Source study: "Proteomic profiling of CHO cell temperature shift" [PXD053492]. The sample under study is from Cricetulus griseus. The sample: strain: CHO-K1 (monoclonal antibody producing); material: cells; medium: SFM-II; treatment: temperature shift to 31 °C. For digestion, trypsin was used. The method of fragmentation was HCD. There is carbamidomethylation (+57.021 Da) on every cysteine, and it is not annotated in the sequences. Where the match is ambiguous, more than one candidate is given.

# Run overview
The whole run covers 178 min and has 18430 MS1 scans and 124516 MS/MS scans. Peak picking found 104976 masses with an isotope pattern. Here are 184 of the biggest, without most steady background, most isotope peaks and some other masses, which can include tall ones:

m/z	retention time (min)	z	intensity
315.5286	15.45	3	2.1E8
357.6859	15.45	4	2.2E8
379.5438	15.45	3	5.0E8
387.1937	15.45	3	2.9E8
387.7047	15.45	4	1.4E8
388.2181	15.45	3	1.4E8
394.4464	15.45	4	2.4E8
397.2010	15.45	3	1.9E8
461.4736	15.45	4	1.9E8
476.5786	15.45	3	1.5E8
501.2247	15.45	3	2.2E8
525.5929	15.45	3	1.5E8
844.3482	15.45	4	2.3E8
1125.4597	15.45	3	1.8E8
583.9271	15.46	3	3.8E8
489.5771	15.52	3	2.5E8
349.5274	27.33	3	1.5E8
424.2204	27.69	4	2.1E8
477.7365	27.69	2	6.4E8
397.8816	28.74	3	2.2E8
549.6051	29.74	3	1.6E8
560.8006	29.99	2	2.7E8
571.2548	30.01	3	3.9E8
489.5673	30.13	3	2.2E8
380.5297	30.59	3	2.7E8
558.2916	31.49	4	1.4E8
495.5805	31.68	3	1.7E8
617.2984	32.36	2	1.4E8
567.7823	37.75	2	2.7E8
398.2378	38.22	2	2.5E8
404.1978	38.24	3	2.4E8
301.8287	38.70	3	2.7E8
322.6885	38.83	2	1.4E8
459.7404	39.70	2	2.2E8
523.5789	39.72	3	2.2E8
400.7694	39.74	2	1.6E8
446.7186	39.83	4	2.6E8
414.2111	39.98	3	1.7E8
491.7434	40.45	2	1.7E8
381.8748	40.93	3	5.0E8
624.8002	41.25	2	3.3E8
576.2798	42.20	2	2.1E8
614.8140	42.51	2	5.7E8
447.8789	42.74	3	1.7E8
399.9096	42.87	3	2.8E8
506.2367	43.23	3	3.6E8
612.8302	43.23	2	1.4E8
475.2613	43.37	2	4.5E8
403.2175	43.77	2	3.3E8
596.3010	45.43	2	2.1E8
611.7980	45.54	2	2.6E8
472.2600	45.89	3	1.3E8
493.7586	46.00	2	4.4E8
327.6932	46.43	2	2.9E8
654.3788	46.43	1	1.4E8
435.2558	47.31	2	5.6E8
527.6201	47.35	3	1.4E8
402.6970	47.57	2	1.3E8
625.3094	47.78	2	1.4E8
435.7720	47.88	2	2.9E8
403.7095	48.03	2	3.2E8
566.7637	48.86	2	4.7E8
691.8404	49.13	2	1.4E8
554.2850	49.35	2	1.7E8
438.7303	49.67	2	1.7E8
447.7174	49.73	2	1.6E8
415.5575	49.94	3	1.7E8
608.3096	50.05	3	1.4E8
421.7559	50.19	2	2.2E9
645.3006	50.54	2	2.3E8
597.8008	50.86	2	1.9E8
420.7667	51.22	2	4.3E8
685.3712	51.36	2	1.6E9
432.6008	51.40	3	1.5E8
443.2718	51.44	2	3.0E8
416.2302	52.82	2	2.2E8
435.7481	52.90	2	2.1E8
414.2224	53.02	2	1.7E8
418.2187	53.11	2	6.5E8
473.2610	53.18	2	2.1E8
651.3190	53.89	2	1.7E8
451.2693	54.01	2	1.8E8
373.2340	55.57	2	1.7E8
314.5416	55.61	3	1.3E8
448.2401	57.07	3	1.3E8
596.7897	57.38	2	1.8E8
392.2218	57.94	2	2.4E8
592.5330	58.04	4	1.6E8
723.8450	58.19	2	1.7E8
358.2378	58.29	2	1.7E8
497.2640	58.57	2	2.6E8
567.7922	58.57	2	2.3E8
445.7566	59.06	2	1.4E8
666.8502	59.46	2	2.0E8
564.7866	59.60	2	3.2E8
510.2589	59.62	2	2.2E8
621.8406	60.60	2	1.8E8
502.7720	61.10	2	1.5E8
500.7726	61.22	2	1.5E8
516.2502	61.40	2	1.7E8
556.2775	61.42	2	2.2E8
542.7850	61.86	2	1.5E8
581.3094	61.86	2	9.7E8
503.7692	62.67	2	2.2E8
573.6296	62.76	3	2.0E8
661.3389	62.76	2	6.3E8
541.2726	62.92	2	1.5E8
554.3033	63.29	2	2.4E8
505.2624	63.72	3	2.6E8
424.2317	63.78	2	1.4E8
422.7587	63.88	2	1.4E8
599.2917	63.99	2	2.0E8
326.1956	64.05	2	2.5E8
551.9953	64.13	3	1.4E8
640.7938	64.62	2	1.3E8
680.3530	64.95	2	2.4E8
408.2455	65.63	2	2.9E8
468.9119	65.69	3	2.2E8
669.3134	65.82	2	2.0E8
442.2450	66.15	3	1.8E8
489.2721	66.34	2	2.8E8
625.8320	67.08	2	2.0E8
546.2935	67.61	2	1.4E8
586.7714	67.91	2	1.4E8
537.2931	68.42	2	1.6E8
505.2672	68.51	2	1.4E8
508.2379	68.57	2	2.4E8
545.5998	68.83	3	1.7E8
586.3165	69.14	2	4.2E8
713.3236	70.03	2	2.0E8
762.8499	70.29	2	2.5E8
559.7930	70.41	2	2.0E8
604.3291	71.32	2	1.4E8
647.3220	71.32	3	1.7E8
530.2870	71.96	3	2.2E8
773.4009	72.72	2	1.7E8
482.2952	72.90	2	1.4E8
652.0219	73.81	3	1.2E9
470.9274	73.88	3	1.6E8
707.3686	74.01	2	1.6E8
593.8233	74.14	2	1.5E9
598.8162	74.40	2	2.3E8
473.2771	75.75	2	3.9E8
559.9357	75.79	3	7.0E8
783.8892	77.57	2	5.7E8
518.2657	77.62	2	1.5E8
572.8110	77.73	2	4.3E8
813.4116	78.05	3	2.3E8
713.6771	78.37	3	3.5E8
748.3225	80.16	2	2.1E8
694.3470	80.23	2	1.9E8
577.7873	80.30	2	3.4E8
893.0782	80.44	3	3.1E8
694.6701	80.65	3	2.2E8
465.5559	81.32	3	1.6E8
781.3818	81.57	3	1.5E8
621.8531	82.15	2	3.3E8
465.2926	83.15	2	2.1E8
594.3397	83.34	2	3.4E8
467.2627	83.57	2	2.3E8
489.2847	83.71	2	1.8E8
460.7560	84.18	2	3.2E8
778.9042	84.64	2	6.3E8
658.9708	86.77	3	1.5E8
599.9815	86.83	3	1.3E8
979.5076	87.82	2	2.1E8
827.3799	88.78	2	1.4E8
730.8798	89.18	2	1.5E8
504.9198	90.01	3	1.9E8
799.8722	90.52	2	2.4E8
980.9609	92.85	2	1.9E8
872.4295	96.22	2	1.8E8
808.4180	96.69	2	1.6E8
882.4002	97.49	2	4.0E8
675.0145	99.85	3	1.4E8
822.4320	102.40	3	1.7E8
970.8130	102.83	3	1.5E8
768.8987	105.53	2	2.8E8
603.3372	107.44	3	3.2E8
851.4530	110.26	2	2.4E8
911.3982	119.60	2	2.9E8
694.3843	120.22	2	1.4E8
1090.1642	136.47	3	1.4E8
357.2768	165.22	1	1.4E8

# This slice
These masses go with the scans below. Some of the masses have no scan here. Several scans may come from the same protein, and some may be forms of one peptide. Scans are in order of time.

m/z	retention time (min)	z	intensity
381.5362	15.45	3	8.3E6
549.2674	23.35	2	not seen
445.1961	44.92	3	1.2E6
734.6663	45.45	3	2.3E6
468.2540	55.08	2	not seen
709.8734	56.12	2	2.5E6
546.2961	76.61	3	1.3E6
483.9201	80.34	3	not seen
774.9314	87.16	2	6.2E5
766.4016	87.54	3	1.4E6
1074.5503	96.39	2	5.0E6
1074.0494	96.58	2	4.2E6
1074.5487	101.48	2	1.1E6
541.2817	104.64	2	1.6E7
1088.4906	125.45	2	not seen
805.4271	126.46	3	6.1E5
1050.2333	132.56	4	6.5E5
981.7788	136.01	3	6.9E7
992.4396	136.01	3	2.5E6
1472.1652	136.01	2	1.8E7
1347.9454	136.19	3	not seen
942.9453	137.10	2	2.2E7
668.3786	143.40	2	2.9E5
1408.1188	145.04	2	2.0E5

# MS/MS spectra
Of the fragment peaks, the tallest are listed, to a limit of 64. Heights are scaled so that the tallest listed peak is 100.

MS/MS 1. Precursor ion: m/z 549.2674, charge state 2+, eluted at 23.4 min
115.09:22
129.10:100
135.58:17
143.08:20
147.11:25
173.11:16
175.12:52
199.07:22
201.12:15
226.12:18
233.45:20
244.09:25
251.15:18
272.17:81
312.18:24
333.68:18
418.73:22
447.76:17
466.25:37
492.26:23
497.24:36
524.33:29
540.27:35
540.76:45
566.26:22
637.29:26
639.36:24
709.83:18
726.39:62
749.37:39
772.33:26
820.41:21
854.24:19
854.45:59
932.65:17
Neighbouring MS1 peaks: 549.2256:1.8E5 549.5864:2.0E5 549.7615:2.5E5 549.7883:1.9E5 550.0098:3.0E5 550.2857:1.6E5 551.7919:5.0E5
Putative peptide: NEQSDLVHR (very strong, 99%)
Peak labels: y1 = 175.12, b2 = 244.09, y2 = 312.18, y7-H2O 2+ = 418.73, y4 = 524.33, precursor-H2O 2+ = 540.27, y5 = 639.36, y6 = 726.39, y7 = 854.45

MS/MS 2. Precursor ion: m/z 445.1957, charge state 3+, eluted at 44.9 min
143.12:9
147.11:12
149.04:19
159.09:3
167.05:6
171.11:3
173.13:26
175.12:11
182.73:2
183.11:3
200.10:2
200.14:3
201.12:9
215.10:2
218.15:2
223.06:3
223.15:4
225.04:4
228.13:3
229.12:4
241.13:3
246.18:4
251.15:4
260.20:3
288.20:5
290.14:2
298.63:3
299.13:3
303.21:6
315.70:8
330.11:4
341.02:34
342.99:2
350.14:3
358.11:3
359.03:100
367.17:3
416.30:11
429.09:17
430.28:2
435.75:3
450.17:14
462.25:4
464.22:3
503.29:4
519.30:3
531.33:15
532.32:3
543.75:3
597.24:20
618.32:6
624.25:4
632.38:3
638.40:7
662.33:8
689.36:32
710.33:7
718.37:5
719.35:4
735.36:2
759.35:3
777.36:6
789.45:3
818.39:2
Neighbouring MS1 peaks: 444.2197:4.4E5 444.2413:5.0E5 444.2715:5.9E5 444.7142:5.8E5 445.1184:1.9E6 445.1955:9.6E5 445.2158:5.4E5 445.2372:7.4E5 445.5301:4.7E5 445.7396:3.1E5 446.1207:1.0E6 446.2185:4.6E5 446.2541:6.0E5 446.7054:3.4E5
Putative peptide: QHTPCLFCDR (strong, 90%)
Peak labels: y1 = 175.12, y2 = 290.14, y4 2+ = 299.13, b3-NH3 = 350.14, b3 = 367.17, y3 = 450.17, b4 = 464.22, y4 = 597.24, b5 = 624.25, y5 = 710.33

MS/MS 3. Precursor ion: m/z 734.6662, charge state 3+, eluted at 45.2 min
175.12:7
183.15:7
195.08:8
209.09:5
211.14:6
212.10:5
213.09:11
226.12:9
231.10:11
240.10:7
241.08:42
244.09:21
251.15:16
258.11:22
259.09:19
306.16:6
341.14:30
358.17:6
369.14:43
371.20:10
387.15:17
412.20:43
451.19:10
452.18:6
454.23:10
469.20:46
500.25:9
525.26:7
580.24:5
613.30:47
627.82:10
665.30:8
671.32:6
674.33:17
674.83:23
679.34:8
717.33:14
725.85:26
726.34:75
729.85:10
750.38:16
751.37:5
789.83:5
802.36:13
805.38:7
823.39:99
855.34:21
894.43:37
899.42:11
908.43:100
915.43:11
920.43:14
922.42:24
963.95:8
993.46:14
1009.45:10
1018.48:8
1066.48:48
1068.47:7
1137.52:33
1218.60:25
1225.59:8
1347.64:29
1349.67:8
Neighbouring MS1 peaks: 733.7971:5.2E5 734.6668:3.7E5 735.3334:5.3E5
Putative peptide: EEQPGADQPLAGDAPPEEHSK (very strong, 99%)
Peak labels: PL-CO internal = 183.15, PL internal = 211.14, QP internal = 226.12, a2 = 231.10, EQ-H2O internal = 240.10, b2-H2O = 241.08, DQ internal = 244.09, EQ internal = 258.11, b2 = 259.09, DQP internal = 341.14, b3-H2O = 369.14, y3 = 371.20, b3 = 387.15, y7 2+ = 412.20, DQPL internal = 454.23, PGADQ internal = 469.20, y4 = 500.25, PLAGDA internal = 525.26, y13 2+ = 674.33, y6 = 726.34, y14-NH3 2+ = 729.85, y7-H2O = 805.38, y7 = 823.39, b8 = 855.34, y8 = 894.43, y18-H2O 2+ = 899.42, y18 2+ = 908.43, y19-NH3 2+ = 963.95, y9 = 1009.45, y10 = 1066.48, y11 = 1137.52, y13 = 1347.64

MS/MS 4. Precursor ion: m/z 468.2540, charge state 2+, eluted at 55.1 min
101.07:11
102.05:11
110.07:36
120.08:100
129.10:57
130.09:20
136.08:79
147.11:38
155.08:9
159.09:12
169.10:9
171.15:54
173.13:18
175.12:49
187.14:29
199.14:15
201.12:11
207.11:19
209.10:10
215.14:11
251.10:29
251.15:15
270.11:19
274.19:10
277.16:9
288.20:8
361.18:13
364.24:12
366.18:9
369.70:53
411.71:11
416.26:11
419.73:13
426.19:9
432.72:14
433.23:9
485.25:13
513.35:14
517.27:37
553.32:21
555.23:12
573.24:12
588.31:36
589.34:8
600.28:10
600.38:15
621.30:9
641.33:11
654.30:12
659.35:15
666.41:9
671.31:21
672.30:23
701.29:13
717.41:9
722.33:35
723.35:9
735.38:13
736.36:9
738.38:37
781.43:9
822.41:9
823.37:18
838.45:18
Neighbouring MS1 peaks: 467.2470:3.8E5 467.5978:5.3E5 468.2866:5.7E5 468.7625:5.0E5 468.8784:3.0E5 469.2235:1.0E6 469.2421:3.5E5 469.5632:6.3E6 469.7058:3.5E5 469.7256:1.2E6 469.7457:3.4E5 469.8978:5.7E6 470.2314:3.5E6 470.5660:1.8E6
Putative peptide: PGDIHQIR (very strong, 99%)
Peak labels: immonium Q = 101.07, immonium H = 110.07, b2 = 155.08, y1 = 175.12, b3 = 270.11, y4 2+ = 277.16, y2 = 288.20, y3 = 416.26, y7 2+ = 419.73, y4 = 553.32, y5 = 666.41, y6 = 781.43, y7 = 838.45

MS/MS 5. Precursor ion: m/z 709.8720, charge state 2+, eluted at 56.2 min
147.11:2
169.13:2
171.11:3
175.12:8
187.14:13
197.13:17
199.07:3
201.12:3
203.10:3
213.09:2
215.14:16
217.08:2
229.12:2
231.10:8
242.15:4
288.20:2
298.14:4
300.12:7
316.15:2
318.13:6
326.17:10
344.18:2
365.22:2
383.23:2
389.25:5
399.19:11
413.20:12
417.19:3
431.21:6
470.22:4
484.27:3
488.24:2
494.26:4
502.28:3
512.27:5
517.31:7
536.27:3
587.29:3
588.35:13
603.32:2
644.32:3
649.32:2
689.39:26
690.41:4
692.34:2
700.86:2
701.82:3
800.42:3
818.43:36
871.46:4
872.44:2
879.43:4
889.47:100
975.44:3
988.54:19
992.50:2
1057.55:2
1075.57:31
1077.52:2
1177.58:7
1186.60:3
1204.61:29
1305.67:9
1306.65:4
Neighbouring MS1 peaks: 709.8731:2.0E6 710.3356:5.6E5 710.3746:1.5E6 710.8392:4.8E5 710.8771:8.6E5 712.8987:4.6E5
Putative peptide: ITESVAETAQTIR (very strong, 99%)
Peak labels: VA internal = 171.11, y1 = 175.12, a2 = 187.14, b2-H2O = 197.13, ES-H2O internal = 199.07, TE-CO internal = 203.10, TE-H2O internal = 213.09, b2 = 215.14, ES internal = 217.08, TE internal = 231.10, y2 = 288.20, ESV-H2O internal = 298.14, TES-H2O internal = 300.12, ESV internal = 316.15, TES internal = 318.13, b3-H2O = 326.17, b3 = 344.18, y3 = 389.25, b4-H2O = 413.20, TESV internal = 417.19, b4 = 431.21, b5-H2O = 512.27, y4 = 517.31, y5 = 588.35, y6 = 689.39, y7-H2O = 800.42, y7 = 818.43, y8-H2O = 871.46, y8-NH3 = 872.44, y8 = 889.47, y9 = 988.54, y10 = 1075.57, y11-H2O = 1186.60, y11 = 1204.61

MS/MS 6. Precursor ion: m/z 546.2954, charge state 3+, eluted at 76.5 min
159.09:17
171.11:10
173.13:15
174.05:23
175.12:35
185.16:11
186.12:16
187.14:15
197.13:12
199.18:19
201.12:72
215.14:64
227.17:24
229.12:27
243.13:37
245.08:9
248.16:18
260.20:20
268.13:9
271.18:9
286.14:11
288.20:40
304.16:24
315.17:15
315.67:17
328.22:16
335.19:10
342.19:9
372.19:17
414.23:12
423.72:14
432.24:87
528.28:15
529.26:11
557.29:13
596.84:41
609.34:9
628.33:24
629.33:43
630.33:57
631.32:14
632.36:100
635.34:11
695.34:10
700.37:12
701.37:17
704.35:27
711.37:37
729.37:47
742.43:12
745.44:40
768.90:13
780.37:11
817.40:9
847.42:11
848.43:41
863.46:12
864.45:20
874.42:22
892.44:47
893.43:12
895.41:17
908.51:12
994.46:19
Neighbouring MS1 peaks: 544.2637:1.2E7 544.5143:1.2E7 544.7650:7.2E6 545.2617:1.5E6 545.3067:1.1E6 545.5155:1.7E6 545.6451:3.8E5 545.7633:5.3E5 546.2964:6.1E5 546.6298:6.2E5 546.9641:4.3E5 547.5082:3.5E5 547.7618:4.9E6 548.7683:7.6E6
Putative peptide: KLEDAATYLSLPSTK (very strong, 99%)
Peak labels: y2 = 248.16, PST-H2O internal = 268.13, PST internal = 286.14, y3 = 335.19, y4-H2O = 414.23, y4 = 432.24, b5 = 557.29, b6 = 628.33, y6 = 632.36, b7-H2O = 711.37, b7 = 729.37, y7 = 745.44, b8-H2O = 874.42, b8 = 892.44, y8 = 908.51

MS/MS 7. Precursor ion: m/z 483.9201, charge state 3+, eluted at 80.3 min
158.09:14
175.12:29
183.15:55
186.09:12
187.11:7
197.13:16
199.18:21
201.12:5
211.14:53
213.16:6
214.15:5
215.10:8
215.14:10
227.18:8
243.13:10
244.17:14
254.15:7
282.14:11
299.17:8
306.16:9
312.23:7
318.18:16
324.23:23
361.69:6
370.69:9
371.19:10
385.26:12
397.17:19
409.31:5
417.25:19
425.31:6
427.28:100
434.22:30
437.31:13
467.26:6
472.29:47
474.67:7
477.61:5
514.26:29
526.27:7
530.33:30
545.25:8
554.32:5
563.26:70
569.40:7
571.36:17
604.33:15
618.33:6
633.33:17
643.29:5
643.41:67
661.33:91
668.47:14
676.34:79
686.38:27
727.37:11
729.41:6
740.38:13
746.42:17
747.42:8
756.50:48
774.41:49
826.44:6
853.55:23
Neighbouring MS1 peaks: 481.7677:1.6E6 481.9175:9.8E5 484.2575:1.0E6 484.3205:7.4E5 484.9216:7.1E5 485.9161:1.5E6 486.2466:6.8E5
Putative peptide: ERVEFILEQMR (very strong, 99%)
Peak labels: y1-NH3 = 158.09, y1 = 175.12, y2 = 306.16, LEQ internal = 371.19, y3 = 434.22, b4 = 514.26, y4-H2O = 545.25, y4 = 563.26, a5 = 633.33, b5 = 661.33, y5 = 676.34, a6 = 746.42, b6 = 774.41

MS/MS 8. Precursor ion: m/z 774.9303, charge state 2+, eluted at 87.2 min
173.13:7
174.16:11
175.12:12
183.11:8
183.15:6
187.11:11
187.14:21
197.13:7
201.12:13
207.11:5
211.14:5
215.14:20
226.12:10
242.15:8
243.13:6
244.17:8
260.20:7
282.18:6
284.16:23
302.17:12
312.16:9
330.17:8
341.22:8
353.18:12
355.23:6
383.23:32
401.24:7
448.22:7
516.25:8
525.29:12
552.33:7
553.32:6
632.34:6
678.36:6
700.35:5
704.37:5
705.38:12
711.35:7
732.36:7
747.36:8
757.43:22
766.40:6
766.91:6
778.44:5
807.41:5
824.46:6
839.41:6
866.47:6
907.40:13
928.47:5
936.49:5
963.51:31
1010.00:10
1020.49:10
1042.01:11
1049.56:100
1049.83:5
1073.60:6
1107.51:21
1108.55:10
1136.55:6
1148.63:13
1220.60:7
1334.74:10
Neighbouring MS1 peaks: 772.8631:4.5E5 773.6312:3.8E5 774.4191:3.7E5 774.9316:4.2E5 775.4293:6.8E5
Putative peptide: TLSVVPQLTGGSVYK (strong, 85%)
Peak labels: a2 = 187.14, b2-H2O = 197.13, b2 = 215.14, b3-H2O = 284.16, b3 = 302.17, b4-H2O = 383.23, b4 = 401.24, y10 2+ = 525.29, y7 = 711.35, y8-NH3 = 807.41, y8 = 824.46, y10 = 1049.56, y11 = 1148.63, y13 = 1334.74

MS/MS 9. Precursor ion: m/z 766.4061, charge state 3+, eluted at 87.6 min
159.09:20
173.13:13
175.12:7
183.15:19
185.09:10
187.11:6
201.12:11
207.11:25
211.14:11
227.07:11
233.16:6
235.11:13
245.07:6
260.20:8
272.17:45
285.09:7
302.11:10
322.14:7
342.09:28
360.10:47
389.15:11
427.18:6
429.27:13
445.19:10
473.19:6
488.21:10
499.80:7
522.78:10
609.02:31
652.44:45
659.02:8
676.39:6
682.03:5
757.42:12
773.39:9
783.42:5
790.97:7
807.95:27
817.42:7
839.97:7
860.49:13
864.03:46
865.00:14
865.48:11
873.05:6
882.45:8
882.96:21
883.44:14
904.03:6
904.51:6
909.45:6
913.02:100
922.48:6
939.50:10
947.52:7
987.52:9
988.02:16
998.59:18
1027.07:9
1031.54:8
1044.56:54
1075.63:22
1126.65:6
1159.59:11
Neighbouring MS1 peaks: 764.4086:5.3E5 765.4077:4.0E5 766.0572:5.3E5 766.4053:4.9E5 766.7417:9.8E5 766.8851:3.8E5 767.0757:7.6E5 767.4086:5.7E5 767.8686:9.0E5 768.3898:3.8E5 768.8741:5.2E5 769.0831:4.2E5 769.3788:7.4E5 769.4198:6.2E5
Putative peptide: EDDLPLTEAVRPKT(ph)PPVVIK (moderate, 75%) or EDDLPLT(ph)EAVRPKTPPVVIK (very weak, 5%)
Peak labels for the leading candidate: b2-H2O = 227.07, b2 = 245.07, y2 = 260.20, b3-H2O = 342.09, b3 = 360.10, a4 = 445.19, b4 = 473.19, y6 = 652.44, y14 2+ = 807.95, y16-H3PO4 2+ = 864.03, y16-NH3 2+ = 904.51, y16 2+ = 913.02, y18 2+ = 1027.07

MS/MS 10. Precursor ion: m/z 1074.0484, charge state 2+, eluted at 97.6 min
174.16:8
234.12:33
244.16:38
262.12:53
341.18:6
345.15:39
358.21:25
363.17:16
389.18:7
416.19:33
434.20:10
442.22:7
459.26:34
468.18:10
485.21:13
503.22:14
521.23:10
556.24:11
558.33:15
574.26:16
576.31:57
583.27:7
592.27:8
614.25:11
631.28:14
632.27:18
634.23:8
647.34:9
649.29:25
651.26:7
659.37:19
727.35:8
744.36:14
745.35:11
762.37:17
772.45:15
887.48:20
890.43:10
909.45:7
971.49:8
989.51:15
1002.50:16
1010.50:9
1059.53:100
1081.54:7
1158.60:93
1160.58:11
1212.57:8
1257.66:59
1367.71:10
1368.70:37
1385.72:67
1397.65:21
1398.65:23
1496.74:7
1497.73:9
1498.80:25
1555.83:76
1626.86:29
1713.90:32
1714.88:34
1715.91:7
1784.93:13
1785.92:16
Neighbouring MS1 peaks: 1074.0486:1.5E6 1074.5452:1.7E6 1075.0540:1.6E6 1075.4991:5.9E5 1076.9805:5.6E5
Putative peptide: NFTASAGIQVVGDDLTVTNPK (very strong, 99%)
Peak labels: a2 = 234.12, y2 = 244.16, b2 = 262.12, y3-NH3 = 341.18, b3-H2O = 345.15, y3 = 358.21, b3 = 363.17, b4-H2O = 416.19, b4 = 434.20, y4-NH3 = 442.22, y4 = 459.26, b5-H2O = 503.22, b5 = 521.23, y5 = 558.33, b6-H2O = 574.26, b6 = 592.27, b7-H2O = 631.28, b7-NH3 = 632.27, b7 = 649.29, y6 = 659.37, b8-H2O = 744.36, b8-NH3 = 745.35, b8 = 762.37, y7 = 772.45, y8 = 887.48, b9 = 890.43, b10-H2O = 971.49, b10 = 989.51, y9 = 1002.50, y10 = 1059.53, y11 = 1158.60, y12 = 1257.66, y13-H2O = 1367.71, y13-NH3 = 1368.70, y13 = 1385.72, y14 = 1498.80, y15 = 1555.83, y16 = 1626.86, y17 = 1713.90, y18 = 1784.93, y18 M+1 = 1785.92
Probable co-eluting peptide: YAACNAVGQMATDFAPGFQK (2+), giving y5 = 576.31, y9 = 1010.50, y11 = 1212.57, y13 = 1397.65

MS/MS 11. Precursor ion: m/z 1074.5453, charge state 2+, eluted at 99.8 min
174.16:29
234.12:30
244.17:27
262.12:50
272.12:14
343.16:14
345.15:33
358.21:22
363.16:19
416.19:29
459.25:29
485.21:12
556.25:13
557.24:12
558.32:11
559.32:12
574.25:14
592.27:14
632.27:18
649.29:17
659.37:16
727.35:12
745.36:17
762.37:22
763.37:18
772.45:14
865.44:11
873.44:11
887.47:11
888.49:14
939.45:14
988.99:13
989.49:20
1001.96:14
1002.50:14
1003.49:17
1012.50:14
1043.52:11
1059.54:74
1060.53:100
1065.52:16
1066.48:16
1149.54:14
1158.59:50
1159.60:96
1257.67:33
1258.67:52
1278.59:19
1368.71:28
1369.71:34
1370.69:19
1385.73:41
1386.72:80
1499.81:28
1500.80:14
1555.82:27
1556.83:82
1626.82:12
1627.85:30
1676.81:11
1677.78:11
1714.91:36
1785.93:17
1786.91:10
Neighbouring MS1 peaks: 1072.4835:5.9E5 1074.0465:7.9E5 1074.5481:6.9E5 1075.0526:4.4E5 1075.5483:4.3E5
Relative to scan 10, this peptide measures about 0.99 Da heavier. Shared peaks include scan 10's y5, y6, y7, y8, y9, y10, y11 and y12. Moved by the same mass: scan 10's y13 to 1386.72, y14 to 1499.81, y15 to 1556.83, y16 to 1627.85, y17 to 1714.91.
Putative peptide: NFTASAGIQ(deam)VVGDDLTVTNPK (moderate, 75%) or NFTASAGIQVVGDDLTVTNPK isolated at M+1 (very weak, 15%)
Peak labels for the leading candidate: a2 = 234.12, y2 = 244.17, b2 = 262.12, VGD internal = 272.12, b3-H2O = 345.15, y3 = 358.21, b3 = 363.16, b4-H2O = 416.19, y4 = 459.25, y5 = 558.32, b6-H2O = 574.25, b6 = 592.27, b7-NH3 = 632.27, b7 = 649.29, y6 = 659.37, b8-NH3 = 745.36, b8 = 762.37, y7 = 772.45, y8 = 887.47, y9 = 1002.50, y10 = 1059.54, precursor-H2O 2+ = 1065.52, y11 = 1158.59, y12 = 1257.67, y13-H2O = 1368.71, y13-H2O M+1 = 1369.71, y13 = 1386.72, y14 = 1499.81, y15 = 1556.83, y16 = 1627.85, y17 = 1714.91, y18 = 1785.93

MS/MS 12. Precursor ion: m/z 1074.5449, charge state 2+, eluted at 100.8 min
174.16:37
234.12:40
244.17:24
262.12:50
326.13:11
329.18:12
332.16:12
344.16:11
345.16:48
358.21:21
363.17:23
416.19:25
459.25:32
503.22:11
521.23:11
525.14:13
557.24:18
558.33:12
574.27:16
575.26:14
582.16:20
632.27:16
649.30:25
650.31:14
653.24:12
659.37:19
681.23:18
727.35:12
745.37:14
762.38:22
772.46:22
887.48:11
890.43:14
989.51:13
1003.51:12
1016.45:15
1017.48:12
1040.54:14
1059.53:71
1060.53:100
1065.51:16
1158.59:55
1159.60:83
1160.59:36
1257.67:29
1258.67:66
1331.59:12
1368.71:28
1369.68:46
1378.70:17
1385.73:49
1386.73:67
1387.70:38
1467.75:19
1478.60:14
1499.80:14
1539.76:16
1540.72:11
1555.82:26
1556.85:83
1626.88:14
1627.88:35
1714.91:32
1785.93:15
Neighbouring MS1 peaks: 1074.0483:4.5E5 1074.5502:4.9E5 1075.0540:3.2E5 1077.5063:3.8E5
Putative peptide: NFTASAGIQVVGDDLTVTNPK isolated at M+1 (strong, 85%)
Peak labels: a2 = 234.12, y2 = 244.17, b2 = 262.12, SAGI internal = 329.18, b3-H2O = 345.16, y3 = 358.21, b3 = 363.17, b4-H2O = 416.19, y4 = 459.25, b5-H2O = 503.22, b5 = 521.23, y5 = 558.33, b6-H2O = 574.27, b7-NH3 = 632.27, b7 = 649.30, y6 = 659.37, b8 = 762.38, y7 = 772.46, y8 = 887.48, b9 = 890.43, b10 = 989.51, y10 = 1059.53, y10 M+1 = 1060.53, y11 = 1158.59, y11 M+1 = 1159.60, y12 = 1257.67, y12 M+1 = 1258.67, y13-NH3 = 1368.71, y13 = 1385.73, y13 M+1 = 1386.73, y15 = 1555.82, y16 = 1626.88, y16 M+1 = 1627.88

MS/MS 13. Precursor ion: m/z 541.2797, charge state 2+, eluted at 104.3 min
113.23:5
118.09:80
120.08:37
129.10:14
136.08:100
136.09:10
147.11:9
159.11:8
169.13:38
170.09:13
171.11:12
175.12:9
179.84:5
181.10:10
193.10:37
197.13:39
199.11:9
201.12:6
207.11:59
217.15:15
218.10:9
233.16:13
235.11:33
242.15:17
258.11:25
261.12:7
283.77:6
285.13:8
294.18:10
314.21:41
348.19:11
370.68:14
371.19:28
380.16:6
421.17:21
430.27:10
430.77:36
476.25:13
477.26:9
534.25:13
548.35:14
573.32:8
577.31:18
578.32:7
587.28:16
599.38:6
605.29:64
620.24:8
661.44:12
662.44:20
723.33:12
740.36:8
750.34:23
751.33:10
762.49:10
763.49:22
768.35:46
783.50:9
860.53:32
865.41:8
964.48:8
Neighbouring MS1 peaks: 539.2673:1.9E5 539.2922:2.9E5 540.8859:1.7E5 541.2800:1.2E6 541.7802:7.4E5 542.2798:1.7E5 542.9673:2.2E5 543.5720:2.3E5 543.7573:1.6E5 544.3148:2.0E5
Putative peptide: SFIQEYPVV (very strong, 99%)
Peak labels: y1 = 118.09, immonium F = 120.08, immonium Y = 136.08, PV-CO internal = 169.13, PV internal = 197.13, a2 = 207.11, y2 = 217.15, b2 = 235.11, IQ internal = 242.15, QE internal = 258.11, YP internal = 261.12, y3 = 314.21, b3 = 348.19, QEY internal = 421.17, b4 = 476.25, IQEY internal = 534.25, b5-H2O = 587.28, b5 = 605.29, a6 = 740.36, b6-H2O = 750.34, b6-NH3 = 751.33, b6 = 768.35, b7 = 865.41, b8 = 964.48

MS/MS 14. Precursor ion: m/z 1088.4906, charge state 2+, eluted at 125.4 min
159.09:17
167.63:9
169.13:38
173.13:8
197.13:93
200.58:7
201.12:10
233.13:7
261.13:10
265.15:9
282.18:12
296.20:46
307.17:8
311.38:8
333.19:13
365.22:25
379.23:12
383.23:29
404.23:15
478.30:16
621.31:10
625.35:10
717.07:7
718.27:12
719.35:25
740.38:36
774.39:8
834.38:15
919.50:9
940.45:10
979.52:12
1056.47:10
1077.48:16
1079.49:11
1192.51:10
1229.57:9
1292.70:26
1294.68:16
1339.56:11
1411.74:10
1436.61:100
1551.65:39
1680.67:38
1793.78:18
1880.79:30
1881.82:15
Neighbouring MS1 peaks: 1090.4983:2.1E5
Putative peptide: PVVSIEDPFDQDDWEAWK (very strong, 99%)
Peak labels: immonium W = 159.09, a2 = 169.13, SI-CO internal = 173.13, b2 = 197.13, SI internal = 201.12, b3 = 296.20, y2 = 333.19, b4-H2O = 365.22, b4 = 383.23, y3 = 404.23, b5-H2O = 478.30, b6 = 625.35, PFDQDD internal = 718.27, y5 = 719.35, b7 = 740.38, y6 = 834.38, precursor-H2O 2+ = 1079.49, y10 = 1339.56, y11 = 1436.61, y12 = 1551.65, y13 = 1680.67, y14 = 1793.78, y15 = 1880.79

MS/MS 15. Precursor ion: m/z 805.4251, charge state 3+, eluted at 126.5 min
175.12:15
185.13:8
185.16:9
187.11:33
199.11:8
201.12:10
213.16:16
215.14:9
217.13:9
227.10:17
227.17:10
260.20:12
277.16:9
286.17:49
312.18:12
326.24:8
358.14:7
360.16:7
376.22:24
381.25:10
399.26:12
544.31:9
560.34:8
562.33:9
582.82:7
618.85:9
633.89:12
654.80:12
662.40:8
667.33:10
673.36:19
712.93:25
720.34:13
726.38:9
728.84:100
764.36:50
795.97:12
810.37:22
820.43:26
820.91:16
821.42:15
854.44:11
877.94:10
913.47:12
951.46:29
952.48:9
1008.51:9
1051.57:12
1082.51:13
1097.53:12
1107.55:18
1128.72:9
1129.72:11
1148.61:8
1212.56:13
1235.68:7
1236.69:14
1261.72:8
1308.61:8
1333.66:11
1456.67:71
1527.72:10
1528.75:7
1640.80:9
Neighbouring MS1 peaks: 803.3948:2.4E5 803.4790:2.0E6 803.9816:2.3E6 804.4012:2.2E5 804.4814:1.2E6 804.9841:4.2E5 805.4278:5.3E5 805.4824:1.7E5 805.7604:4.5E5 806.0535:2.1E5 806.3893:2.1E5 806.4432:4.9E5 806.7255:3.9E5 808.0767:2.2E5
Against scan 1, the neutral mass is about 1316.73 Da heavier. Shared peaks include scan 1's y1, y2, y6 and y7.
Putative peptide: SVVLYVILAPFDNEQSDLVHR (very strong, 99%)
Peak labels: y1 = 175.12, VL-CO internal = 185.16, b2 = 187.11, VL internal = 213.16, IL internal = 227.17, LY internal = 277.16, b3 = 286.17, y2 = 312.18, VIL internal = 326.24, PFD internal = 360.16, VLY internal = 376.22, b4-H2O = 381.25, b4 = 399.26, b5-H2O = 544.31, b5 = 562.33, y12-NH3 2+ = 720.34, y6 = 726.38, y12 2+ = 728.84, y13 2+ = 764.36, y14 2+ = 820.91, y7 = 854.44, y17 2+ = 1008.51, y9 = 1097.53, y10 = 1212.56, y12 = 1456.67, y13 = 1527.72, y14 = 1640.80
Probable co-eluting peptide: LADELHMPSLPEMMFGDNVLR (3+), giving b2 = 185.13, y6 = 673.36, b7 = 810.37, y7 = 820.43, y8 = 951.46, y9 = 1082.51, b10 = 1107.55, y11 = 1308.61

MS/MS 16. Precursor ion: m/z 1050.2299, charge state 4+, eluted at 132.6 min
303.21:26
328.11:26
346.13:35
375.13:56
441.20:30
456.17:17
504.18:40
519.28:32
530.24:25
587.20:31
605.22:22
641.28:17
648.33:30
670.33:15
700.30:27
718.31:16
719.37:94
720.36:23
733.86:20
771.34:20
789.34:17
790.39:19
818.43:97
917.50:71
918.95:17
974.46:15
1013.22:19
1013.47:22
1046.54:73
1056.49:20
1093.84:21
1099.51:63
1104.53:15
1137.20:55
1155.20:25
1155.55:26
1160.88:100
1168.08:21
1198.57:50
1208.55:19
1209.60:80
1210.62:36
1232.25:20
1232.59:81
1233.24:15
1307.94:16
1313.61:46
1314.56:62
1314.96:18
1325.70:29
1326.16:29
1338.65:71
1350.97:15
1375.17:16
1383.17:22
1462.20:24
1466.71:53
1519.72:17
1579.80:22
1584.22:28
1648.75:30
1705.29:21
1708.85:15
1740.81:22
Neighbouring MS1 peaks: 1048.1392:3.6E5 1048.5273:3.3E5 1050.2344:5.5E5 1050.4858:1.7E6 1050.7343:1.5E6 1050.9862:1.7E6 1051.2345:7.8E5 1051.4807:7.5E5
Putative peptide: MQDETIALEEDSADWEKELQQELQEYEVVAESEKR (very strong, 99%)
Peak labels: y2 = 303.21, DET-H2O internal = 328.11, DET internal = 346.13, b3 = 375.13, b4 = 504.18, y4 = 519.28, b5-H2O = 587.20, b5 = 605.22, y5 = 648.33, b6-H2O = 700.30, b6 = 718.31, y6 = 719.37, y12 2+ = 733.86, b7-H2O = 771.34, b7 = 789.34, y13 2+ = 790.39, y7 = 818.43, y8 = 917.50, y15 2+ = 918.95, y16-NH3 2+ = 974.46, y25 3+ = 1013.47, y9 = 1046.54, y26 3+ = 1056.49, y27 3+ = 1099.51, y28 3+ = 1137.20, y29 3+ = 1160.88, y19 2+ = 1168.08, y30 3+ = 1198.57, y10 = 1209.60, y31 3+ = 1232.25, y20 2+ = 1232.59, y33 3+ = 1313.61, y11 = 1338.65, y22 2+ = 1383.17, y24 2+ = 1462.20, y12 = 1466.71, y25 2+ = 1519.72, y13 = 1579.80, y26 2+ = 1584.22, y27 2+ = 1648.75, y28 2+ = 1705.29, y14 = 1708.85, y29 2+ = 1740.81

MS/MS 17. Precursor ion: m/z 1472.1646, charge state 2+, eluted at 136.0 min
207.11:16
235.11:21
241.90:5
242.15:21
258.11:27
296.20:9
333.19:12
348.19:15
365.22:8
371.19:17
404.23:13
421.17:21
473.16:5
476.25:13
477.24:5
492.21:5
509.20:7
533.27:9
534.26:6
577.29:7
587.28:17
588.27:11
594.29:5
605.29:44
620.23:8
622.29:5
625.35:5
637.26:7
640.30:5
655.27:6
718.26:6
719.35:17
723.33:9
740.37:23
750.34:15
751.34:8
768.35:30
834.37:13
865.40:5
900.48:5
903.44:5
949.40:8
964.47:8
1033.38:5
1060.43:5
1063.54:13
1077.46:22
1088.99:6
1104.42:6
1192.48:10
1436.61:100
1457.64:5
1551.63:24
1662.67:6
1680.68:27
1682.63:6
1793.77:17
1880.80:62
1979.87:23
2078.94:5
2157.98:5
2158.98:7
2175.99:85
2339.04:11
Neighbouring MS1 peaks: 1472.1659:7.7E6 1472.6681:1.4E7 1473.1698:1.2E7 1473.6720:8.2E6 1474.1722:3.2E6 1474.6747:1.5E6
Compared with scan 14, this peptide measures about 767.35 Da heavier. Recurring here: scan 14's y3, y5, y6, y11, y12, y13, y14 and y15. Shifted by that mass: that scan's b2 to 964.47 (b8 here), b3 to 1063.54 (b9 here).
Putative peptide: SFIQEYPVVSIEDPFDQDDWEAWK (very strong, 99%)
Peak labels: a2 = 207.11, b2 = 235.11, IQ internal = 242.15, QE internal = 258.11, PVV internal = 296.20, y2 = 333.19, b3 = 348.19, IQE internal = 371.19, y3 = 404.23, QEY internal = 421.17, b4 = 476.25, y4 = 533.27, IQEY internal = 534.26, a5 = 577.29, b5-H2O = 587.28, b5 = 605.29, PVVSIE internal = 625.35, PFDQDD internal = 718.26, y5 = 719.35, b6-H2O = 750.34, b6 = 768.35, y6 = 834.37, b7 = 865.40, y7 = 949.40, b8 = 964.47, y8-NH3 = 1060.43, b9 = 1063.54, y8 = 1077.46, y9 = 1192.48, y11 = 1436.61, y12 = 1551.63, y13-H2O = 1662.67, y13 = 1680.68, y14 = 1793.77, y15 = 1880.80, y16 = 1979.87, y17 = 2078.94, y18-H2O = 2157.98, y18-H2O M+1 = 2158.98, y18 = 2175.99, y19 = 2339.04

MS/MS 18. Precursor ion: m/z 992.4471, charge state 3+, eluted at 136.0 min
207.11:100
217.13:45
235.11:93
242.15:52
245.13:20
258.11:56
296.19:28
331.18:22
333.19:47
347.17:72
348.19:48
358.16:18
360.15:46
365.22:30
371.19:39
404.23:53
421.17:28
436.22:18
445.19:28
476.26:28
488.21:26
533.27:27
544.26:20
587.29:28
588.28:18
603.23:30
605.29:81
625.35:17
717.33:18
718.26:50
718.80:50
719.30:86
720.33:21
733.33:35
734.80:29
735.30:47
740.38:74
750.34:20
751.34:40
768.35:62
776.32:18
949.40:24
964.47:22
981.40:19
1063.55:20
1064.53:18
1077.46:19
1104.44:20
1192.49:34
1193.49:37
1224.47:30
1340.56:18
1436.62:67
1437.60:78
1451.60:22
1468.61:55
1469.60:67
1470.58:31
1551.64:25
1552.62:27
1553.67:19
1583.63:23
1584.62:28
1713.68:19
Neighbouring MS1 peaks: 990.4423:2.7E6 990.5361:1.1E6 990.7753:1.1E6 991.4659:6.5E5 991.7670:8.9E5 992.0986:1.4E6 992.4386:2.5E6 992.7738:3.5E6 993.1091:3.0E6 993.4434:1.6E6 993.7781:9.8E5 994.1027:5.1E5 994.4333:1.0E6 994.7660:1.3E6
Putative peptide: unknown

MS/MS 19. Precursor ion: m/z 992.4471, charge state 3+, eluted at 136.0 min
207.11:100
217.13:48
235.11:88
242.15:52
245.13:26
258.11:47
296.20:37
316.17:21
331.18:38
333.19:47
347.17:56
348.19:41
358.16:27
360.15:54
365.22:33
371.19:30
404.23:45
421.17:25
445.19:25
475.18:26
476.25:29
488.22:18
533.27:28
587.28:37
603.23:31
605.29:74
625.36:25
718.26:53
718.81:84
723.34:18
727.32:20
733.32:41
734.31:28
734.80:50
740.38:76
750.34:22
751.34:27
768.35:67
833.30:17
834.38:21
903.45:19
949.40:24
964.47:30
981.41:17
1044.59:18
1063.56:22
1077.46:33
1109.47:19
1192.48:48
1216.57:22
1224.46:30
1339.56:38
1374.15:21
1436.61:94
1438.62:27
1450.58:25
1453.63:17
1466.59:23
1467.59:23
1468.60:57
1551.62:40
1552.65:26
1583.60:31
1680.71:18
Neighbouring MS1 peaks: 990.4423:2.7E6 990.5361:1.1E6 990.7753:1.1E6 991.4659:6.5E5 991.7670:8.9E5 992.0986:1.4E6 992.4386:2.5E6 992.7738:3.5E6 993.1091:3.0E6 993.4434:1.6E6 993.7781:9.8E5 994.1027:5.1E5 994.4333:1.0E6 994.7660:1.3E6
Putative peptide: unassigned

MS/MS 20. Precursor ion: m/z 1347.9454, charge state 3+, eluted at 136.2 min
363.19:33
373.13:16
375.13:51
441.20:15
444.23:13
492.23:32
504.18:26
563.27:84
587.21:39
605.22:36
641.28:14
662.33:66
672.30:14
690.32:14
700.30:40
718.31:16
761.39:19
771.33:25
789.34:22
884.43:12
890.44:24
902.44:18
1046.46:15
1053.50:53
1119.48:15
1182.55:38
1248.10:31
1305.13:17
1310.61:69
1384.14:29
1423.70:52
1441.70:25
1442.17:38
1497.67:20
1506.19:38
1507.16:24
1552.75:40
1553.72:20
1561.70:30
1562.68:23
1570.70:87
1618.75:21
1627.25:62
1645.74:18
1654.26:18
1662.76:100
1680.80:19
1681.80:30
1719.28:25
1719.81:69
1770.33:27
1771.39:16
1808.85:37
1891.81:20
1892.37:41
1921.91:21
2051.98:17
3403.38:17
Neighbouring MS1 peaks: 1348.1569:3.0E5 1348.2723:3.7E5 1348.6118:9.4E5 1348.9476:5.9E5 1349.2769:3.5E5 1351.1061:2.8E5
Compared with scan 16, this peptide measures about 156.08 Da lighter. Recurring here: scan 16's b3, b4, b5, b6 and b7. Moved by the same mass: scan 16's y9 to 890.44 (y8 here), y10 to 1053.50 (y9 here), y11 to 1182.55 (y10 here), y12 to 1310.61 (y11 here), y13 to 1423.70 (y12 here).
Putative peptide: MQDETIALEEDSADWEKELQQELQEYEVVAESEK (very strong, 99%)
Peak labels: y3 = 363.19, QDE internal = 373.13, b3 = 375.13, y4 = 492.23, b4 = 504.18, y5 = 563.27, b5-H2O = 587.21, b5 = 605.22, y6 = 662.33, b6-H2O = 700.30, b6 = 718.31, y7 = 761.39, b7-H2O = 771.33, b7 = 789.34, b8-H2O = 884.43, y8 = 890.44, b8 = 902.44, y9 = 1053.50, y10 = 1182.55, y21 2+ = 1305.13, y11 = 1310.61, y23 2+ = 1384.14, y12 = 1423.70, y25-NH3 2+ = 1497.67, y25 2+ = 1506.19, y13 = 1552.75, y26-H2O 2+ = 1561.70, y26 2+ = 1570.70, y27-NH3 2+ = 1618.75, y27 2+ = 1627.25, y28-NH3 2+ = 1654.26, y28 2+ = 1662.76, y14 = 1680.80, y14 M+1 = 1681.80, y29 2+ = 1719.28, y15 = 1808.85, y16 = 1921.91

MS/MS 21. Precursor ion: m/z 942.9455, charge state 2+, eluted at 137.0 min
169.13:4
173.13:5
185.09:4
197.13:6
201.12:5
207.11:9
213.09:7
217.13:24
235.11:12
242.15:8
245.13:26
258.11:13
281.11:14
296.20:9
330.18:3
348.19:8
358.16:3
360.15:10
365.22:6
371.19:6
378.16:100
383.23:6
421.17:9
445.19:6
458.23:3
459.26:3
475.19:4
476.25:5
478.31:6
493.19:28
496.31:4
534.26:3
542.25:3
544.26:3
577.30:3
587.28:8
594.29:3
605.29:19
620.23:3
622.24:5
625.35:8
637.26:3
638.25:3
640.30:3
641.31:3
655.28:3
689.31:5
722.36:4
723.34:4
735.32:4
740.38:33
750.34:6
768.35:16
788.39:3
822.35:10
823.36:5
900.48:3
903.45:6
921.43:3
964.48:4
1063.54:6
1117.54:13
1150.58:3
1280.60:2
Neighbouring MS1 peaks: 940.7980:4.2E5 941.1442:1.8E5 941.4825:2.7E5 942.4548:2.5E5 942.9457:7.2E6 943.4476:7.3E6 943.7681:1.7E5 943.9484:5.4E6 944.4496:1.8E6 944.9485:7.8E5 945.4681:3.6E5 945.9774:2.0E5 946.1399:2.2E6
Compared with scan 13, the neutral mass is about 803.33 Da heavier. Recurring here: scan 13's b2, b3, b4, b5, b6 and b8. Shifted by that mass: that scan's y1 to 921.43 (y8 here), y3 to 1117.54 (y10 here).
Putative peptide: SFIQEYPVVSIEDPFD (very strong, 99%)
Peak labels: PV-CO internal = 169.13, SI-CO internal = 173.13, DP-CO internal = 185.09, PV internal = 197.13, SI internal = 201.12, a2 = 207.11, DP internal = 213.09, PF-CO internal = 217.13, b2 = 235.11, IQ internal = 242.15, PF internal = 245.13, QE internal = 258.11, y2 = 281.11, PVV internal = 296.20, b3-H2O = 330.18, b3 = 348.19, IED internal = 358.16, y3-H2O = 360.15, IQE internal = 371.19, y3 = 378.16, PVVS internal = 383.23, QEY internal = 421.17, SIED internal = 445.19, b4-H2O = 458.23, YPVV internal = 459.26, y4-H2O = 475.19, b4 = 476.25, y4 = 493.19, PVVSI internal = 496.31, a5 = 577.30, b5-H2O = 587.28, b5 = 605.29, y5 = 622.24, PVVSIE internal = 625.35, y6 = 735.32, b6-H2O = 750.34, b6 = 768.35, y7 = 822.35, y8 = 921.43, b8 = 964.48, b9 = 1063.54, y10 = 1117.54, b10 = 1150.58, y11 = 1280.60

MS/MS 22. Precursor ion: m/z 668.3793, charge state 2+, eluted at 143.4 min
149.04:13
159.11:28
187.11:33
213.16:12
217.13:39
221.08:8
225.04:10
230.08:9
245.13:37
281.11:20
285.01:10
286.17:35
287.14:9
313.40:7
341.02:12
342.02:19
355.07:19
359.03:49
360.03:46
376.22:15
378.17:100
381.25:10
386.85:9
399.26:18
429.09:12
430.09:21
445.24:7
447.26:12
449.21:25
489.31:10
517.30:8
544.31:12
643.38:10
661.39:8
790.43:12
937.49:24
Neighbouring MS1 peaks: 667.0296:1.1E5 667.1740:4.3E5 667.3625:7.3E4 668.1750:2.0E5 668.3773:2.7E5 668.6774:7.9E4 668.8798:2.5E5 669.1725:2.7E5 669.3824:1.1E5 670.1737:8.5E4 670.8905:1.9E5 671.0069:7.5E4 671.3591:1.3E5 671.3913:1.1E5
Compared with scan 15, the neutral mass is about 1078.51 Da lighter. Recurring here: that scan's b2, b3 and b4. Moved by the same mass: scan 15's y12 to 378.17 (y3 here), y13 to 449.21 (y4 here).
Putative peptide: SVVLYVILAPFD (very strong, 99%)
Peak labels: a2 = 159.11, b2 = 187.11, VL internal = 213.16, PF-CO internal = 217.13, PF internal = 245.13, y2 = 281.11, b3 = 286.17, VLY internal = 376.22, y3 = 378.17, b4-H2O = 381.25, b4 = 399.26, y4 = 449.21, LYVI internal = 489.31, b5-H2O = 544.31, b6-H2O = 643.38, b6 = 661.39, y8 = 937.49

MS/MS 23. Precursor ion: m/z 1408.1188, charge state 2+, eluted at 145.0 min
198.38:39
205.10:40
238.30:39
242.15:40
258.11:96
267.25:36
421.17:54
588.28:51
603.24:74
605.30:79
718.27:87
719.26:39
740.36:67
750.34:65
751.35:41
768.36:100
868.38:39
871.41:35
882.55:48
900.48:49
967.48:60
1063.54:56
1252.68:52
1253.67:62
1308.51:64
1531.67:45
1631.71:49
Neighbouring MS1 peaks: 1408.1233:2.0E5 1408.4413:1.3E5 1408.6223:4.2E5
Relative to scan 17, the neutral mass is about 128.09 Da lighter. Recurring here: scan 17's b5, b6 and b9. Shifted by that mass: that scan's y2 to 205.10 (y1 here), y11 to 1308.51 (y10 here).
Putative peptide: SFIQEYPVVSIEDPFDQDDWEAW (weak, 60%)
Peak labels: y1 = 205.10, b5-NH3 = 588.28, PFDQD internal = 603.24, b5 = 605.30, PFDQDD internal = 718.27, a6 = 740.36, b6-H2O = 750.34, b6 = 768.36, b9 = 1063.54, y10 = 1308.51

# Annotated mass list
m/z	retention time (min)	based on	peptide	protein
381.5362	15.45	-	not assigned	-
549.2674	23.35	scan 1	NEQSDLVHR	Psmd12
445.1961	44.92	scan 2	QHTPCLFCDR	Prmt3
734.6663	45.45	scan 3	EEQPGADQPLAGDAPPEEHSK	Syap1
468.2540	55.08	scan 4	PGDIHQIR	Dedicator of cytokinesis protein 1 isoform X2 (A0A9J7JM03)
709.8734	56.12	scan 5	ITESVAETAQTIR	Syap1
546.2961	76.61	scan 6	KLEDAATYLSLPSTK	Dedicator of cytokinesis protein 1 isoform X2 (A0A9J7JM03)
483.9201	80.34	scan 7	ERVEFILEQMR	Psmd12
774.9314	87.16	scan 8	TLSVVPQLTGGSVYK	Sec24c
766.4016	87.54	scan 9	EDDLPLTEAVRPKT(ph)PPVVIK (uncertain)	Syap1, if the peptide is right
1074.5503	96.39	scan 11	NFTASAGIQ(deam)VVGDDLTVTNPK (uncertain)	phosphopyruvate hydratase (A0A9J7JD91)
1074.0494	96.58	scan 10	NFTASAGIQVVGDDLTVTNPK	phosphopyruvate hydratase (A0A9J7JD91)
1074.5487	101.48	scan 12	NFTASAGIQVVGDDLTVTNPK isolated at M+1	phosphopyruvate hydratase (A0A9J7JD91)
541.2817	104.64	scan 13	SFIQEYPVV	phosphopyruvate hydratase (A0A9J7JD91)
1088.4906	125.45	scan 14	PVVSIEDPFDQDDWEAWK	phosphopyruvate hydratase (A0A9J7JD91)
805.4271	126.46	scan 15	SVVLYVILAPFDNEQSDLVHR	Psmd12
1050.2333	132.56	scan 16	MQDETIALEEDSADWEKELQQELQEYEVVAESEKR	Syap1
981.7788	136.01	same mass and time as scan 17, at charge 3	SFIQEYPVVSIEDPFDQDDWEAWK	phosphopyruvate hydratase (A0A9J7JD91)
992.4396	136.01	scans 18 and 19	not assigned	-
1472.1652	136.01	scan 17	SFIQEYPVVSIEDPFDQDDWEAWK	phosphopyruvate hydratase (A0A9J7JD91)
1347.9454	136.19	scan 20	MQDETIALEEDSADWEKELQQELQEYEVVAESEK	Syap1
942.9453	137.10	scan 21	SFIQEYPVVSIEDPFD	phosphopyruvate hydratase (A0A9J7JD91)
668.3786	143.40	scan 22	SVVLYVILAPFD	Psmd12
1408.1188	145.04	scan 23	SFIQEYPVVSIEDPFDQDDWEAW (uncertain)	phosphopyruvate hydratase (A0A9J7JD91), if the peptide is right

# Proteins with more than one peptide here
- Scans 1, 7, 15 and 22: 4 peptides of 26S proteasome non-ATPase regulatory subunit 12 (Psmd12, A0A9J7GC45). These scans cover residues 181-191 and 269-289 of its 456 residues.
- Scans 3, 5, 16 and 20: 4 peptides of Synapse-associated protein 1 (Syap1, A0A8C2QJZ0). These scans cover residues 21-41, 81-93 and 310-344 of its 360 residues. Scan 9 may belong here too.
- Scans 4 and 6: 2 peptides of Dedicator of cytokinesis protein 1 isoform X2 (LOC100773370, A0A9J7JM03). These scans cover residues 410-417 and 581-595 of its 1886 residues.
- Scans 10, 11, 12, 13, 14, 17 and 21: 5 peptides of phosphopyruvate hydratase (LOC113830659, A0A9J7JD91). These scans cover residues 282-326 of its 434 residues. Scan 23 may belong here too.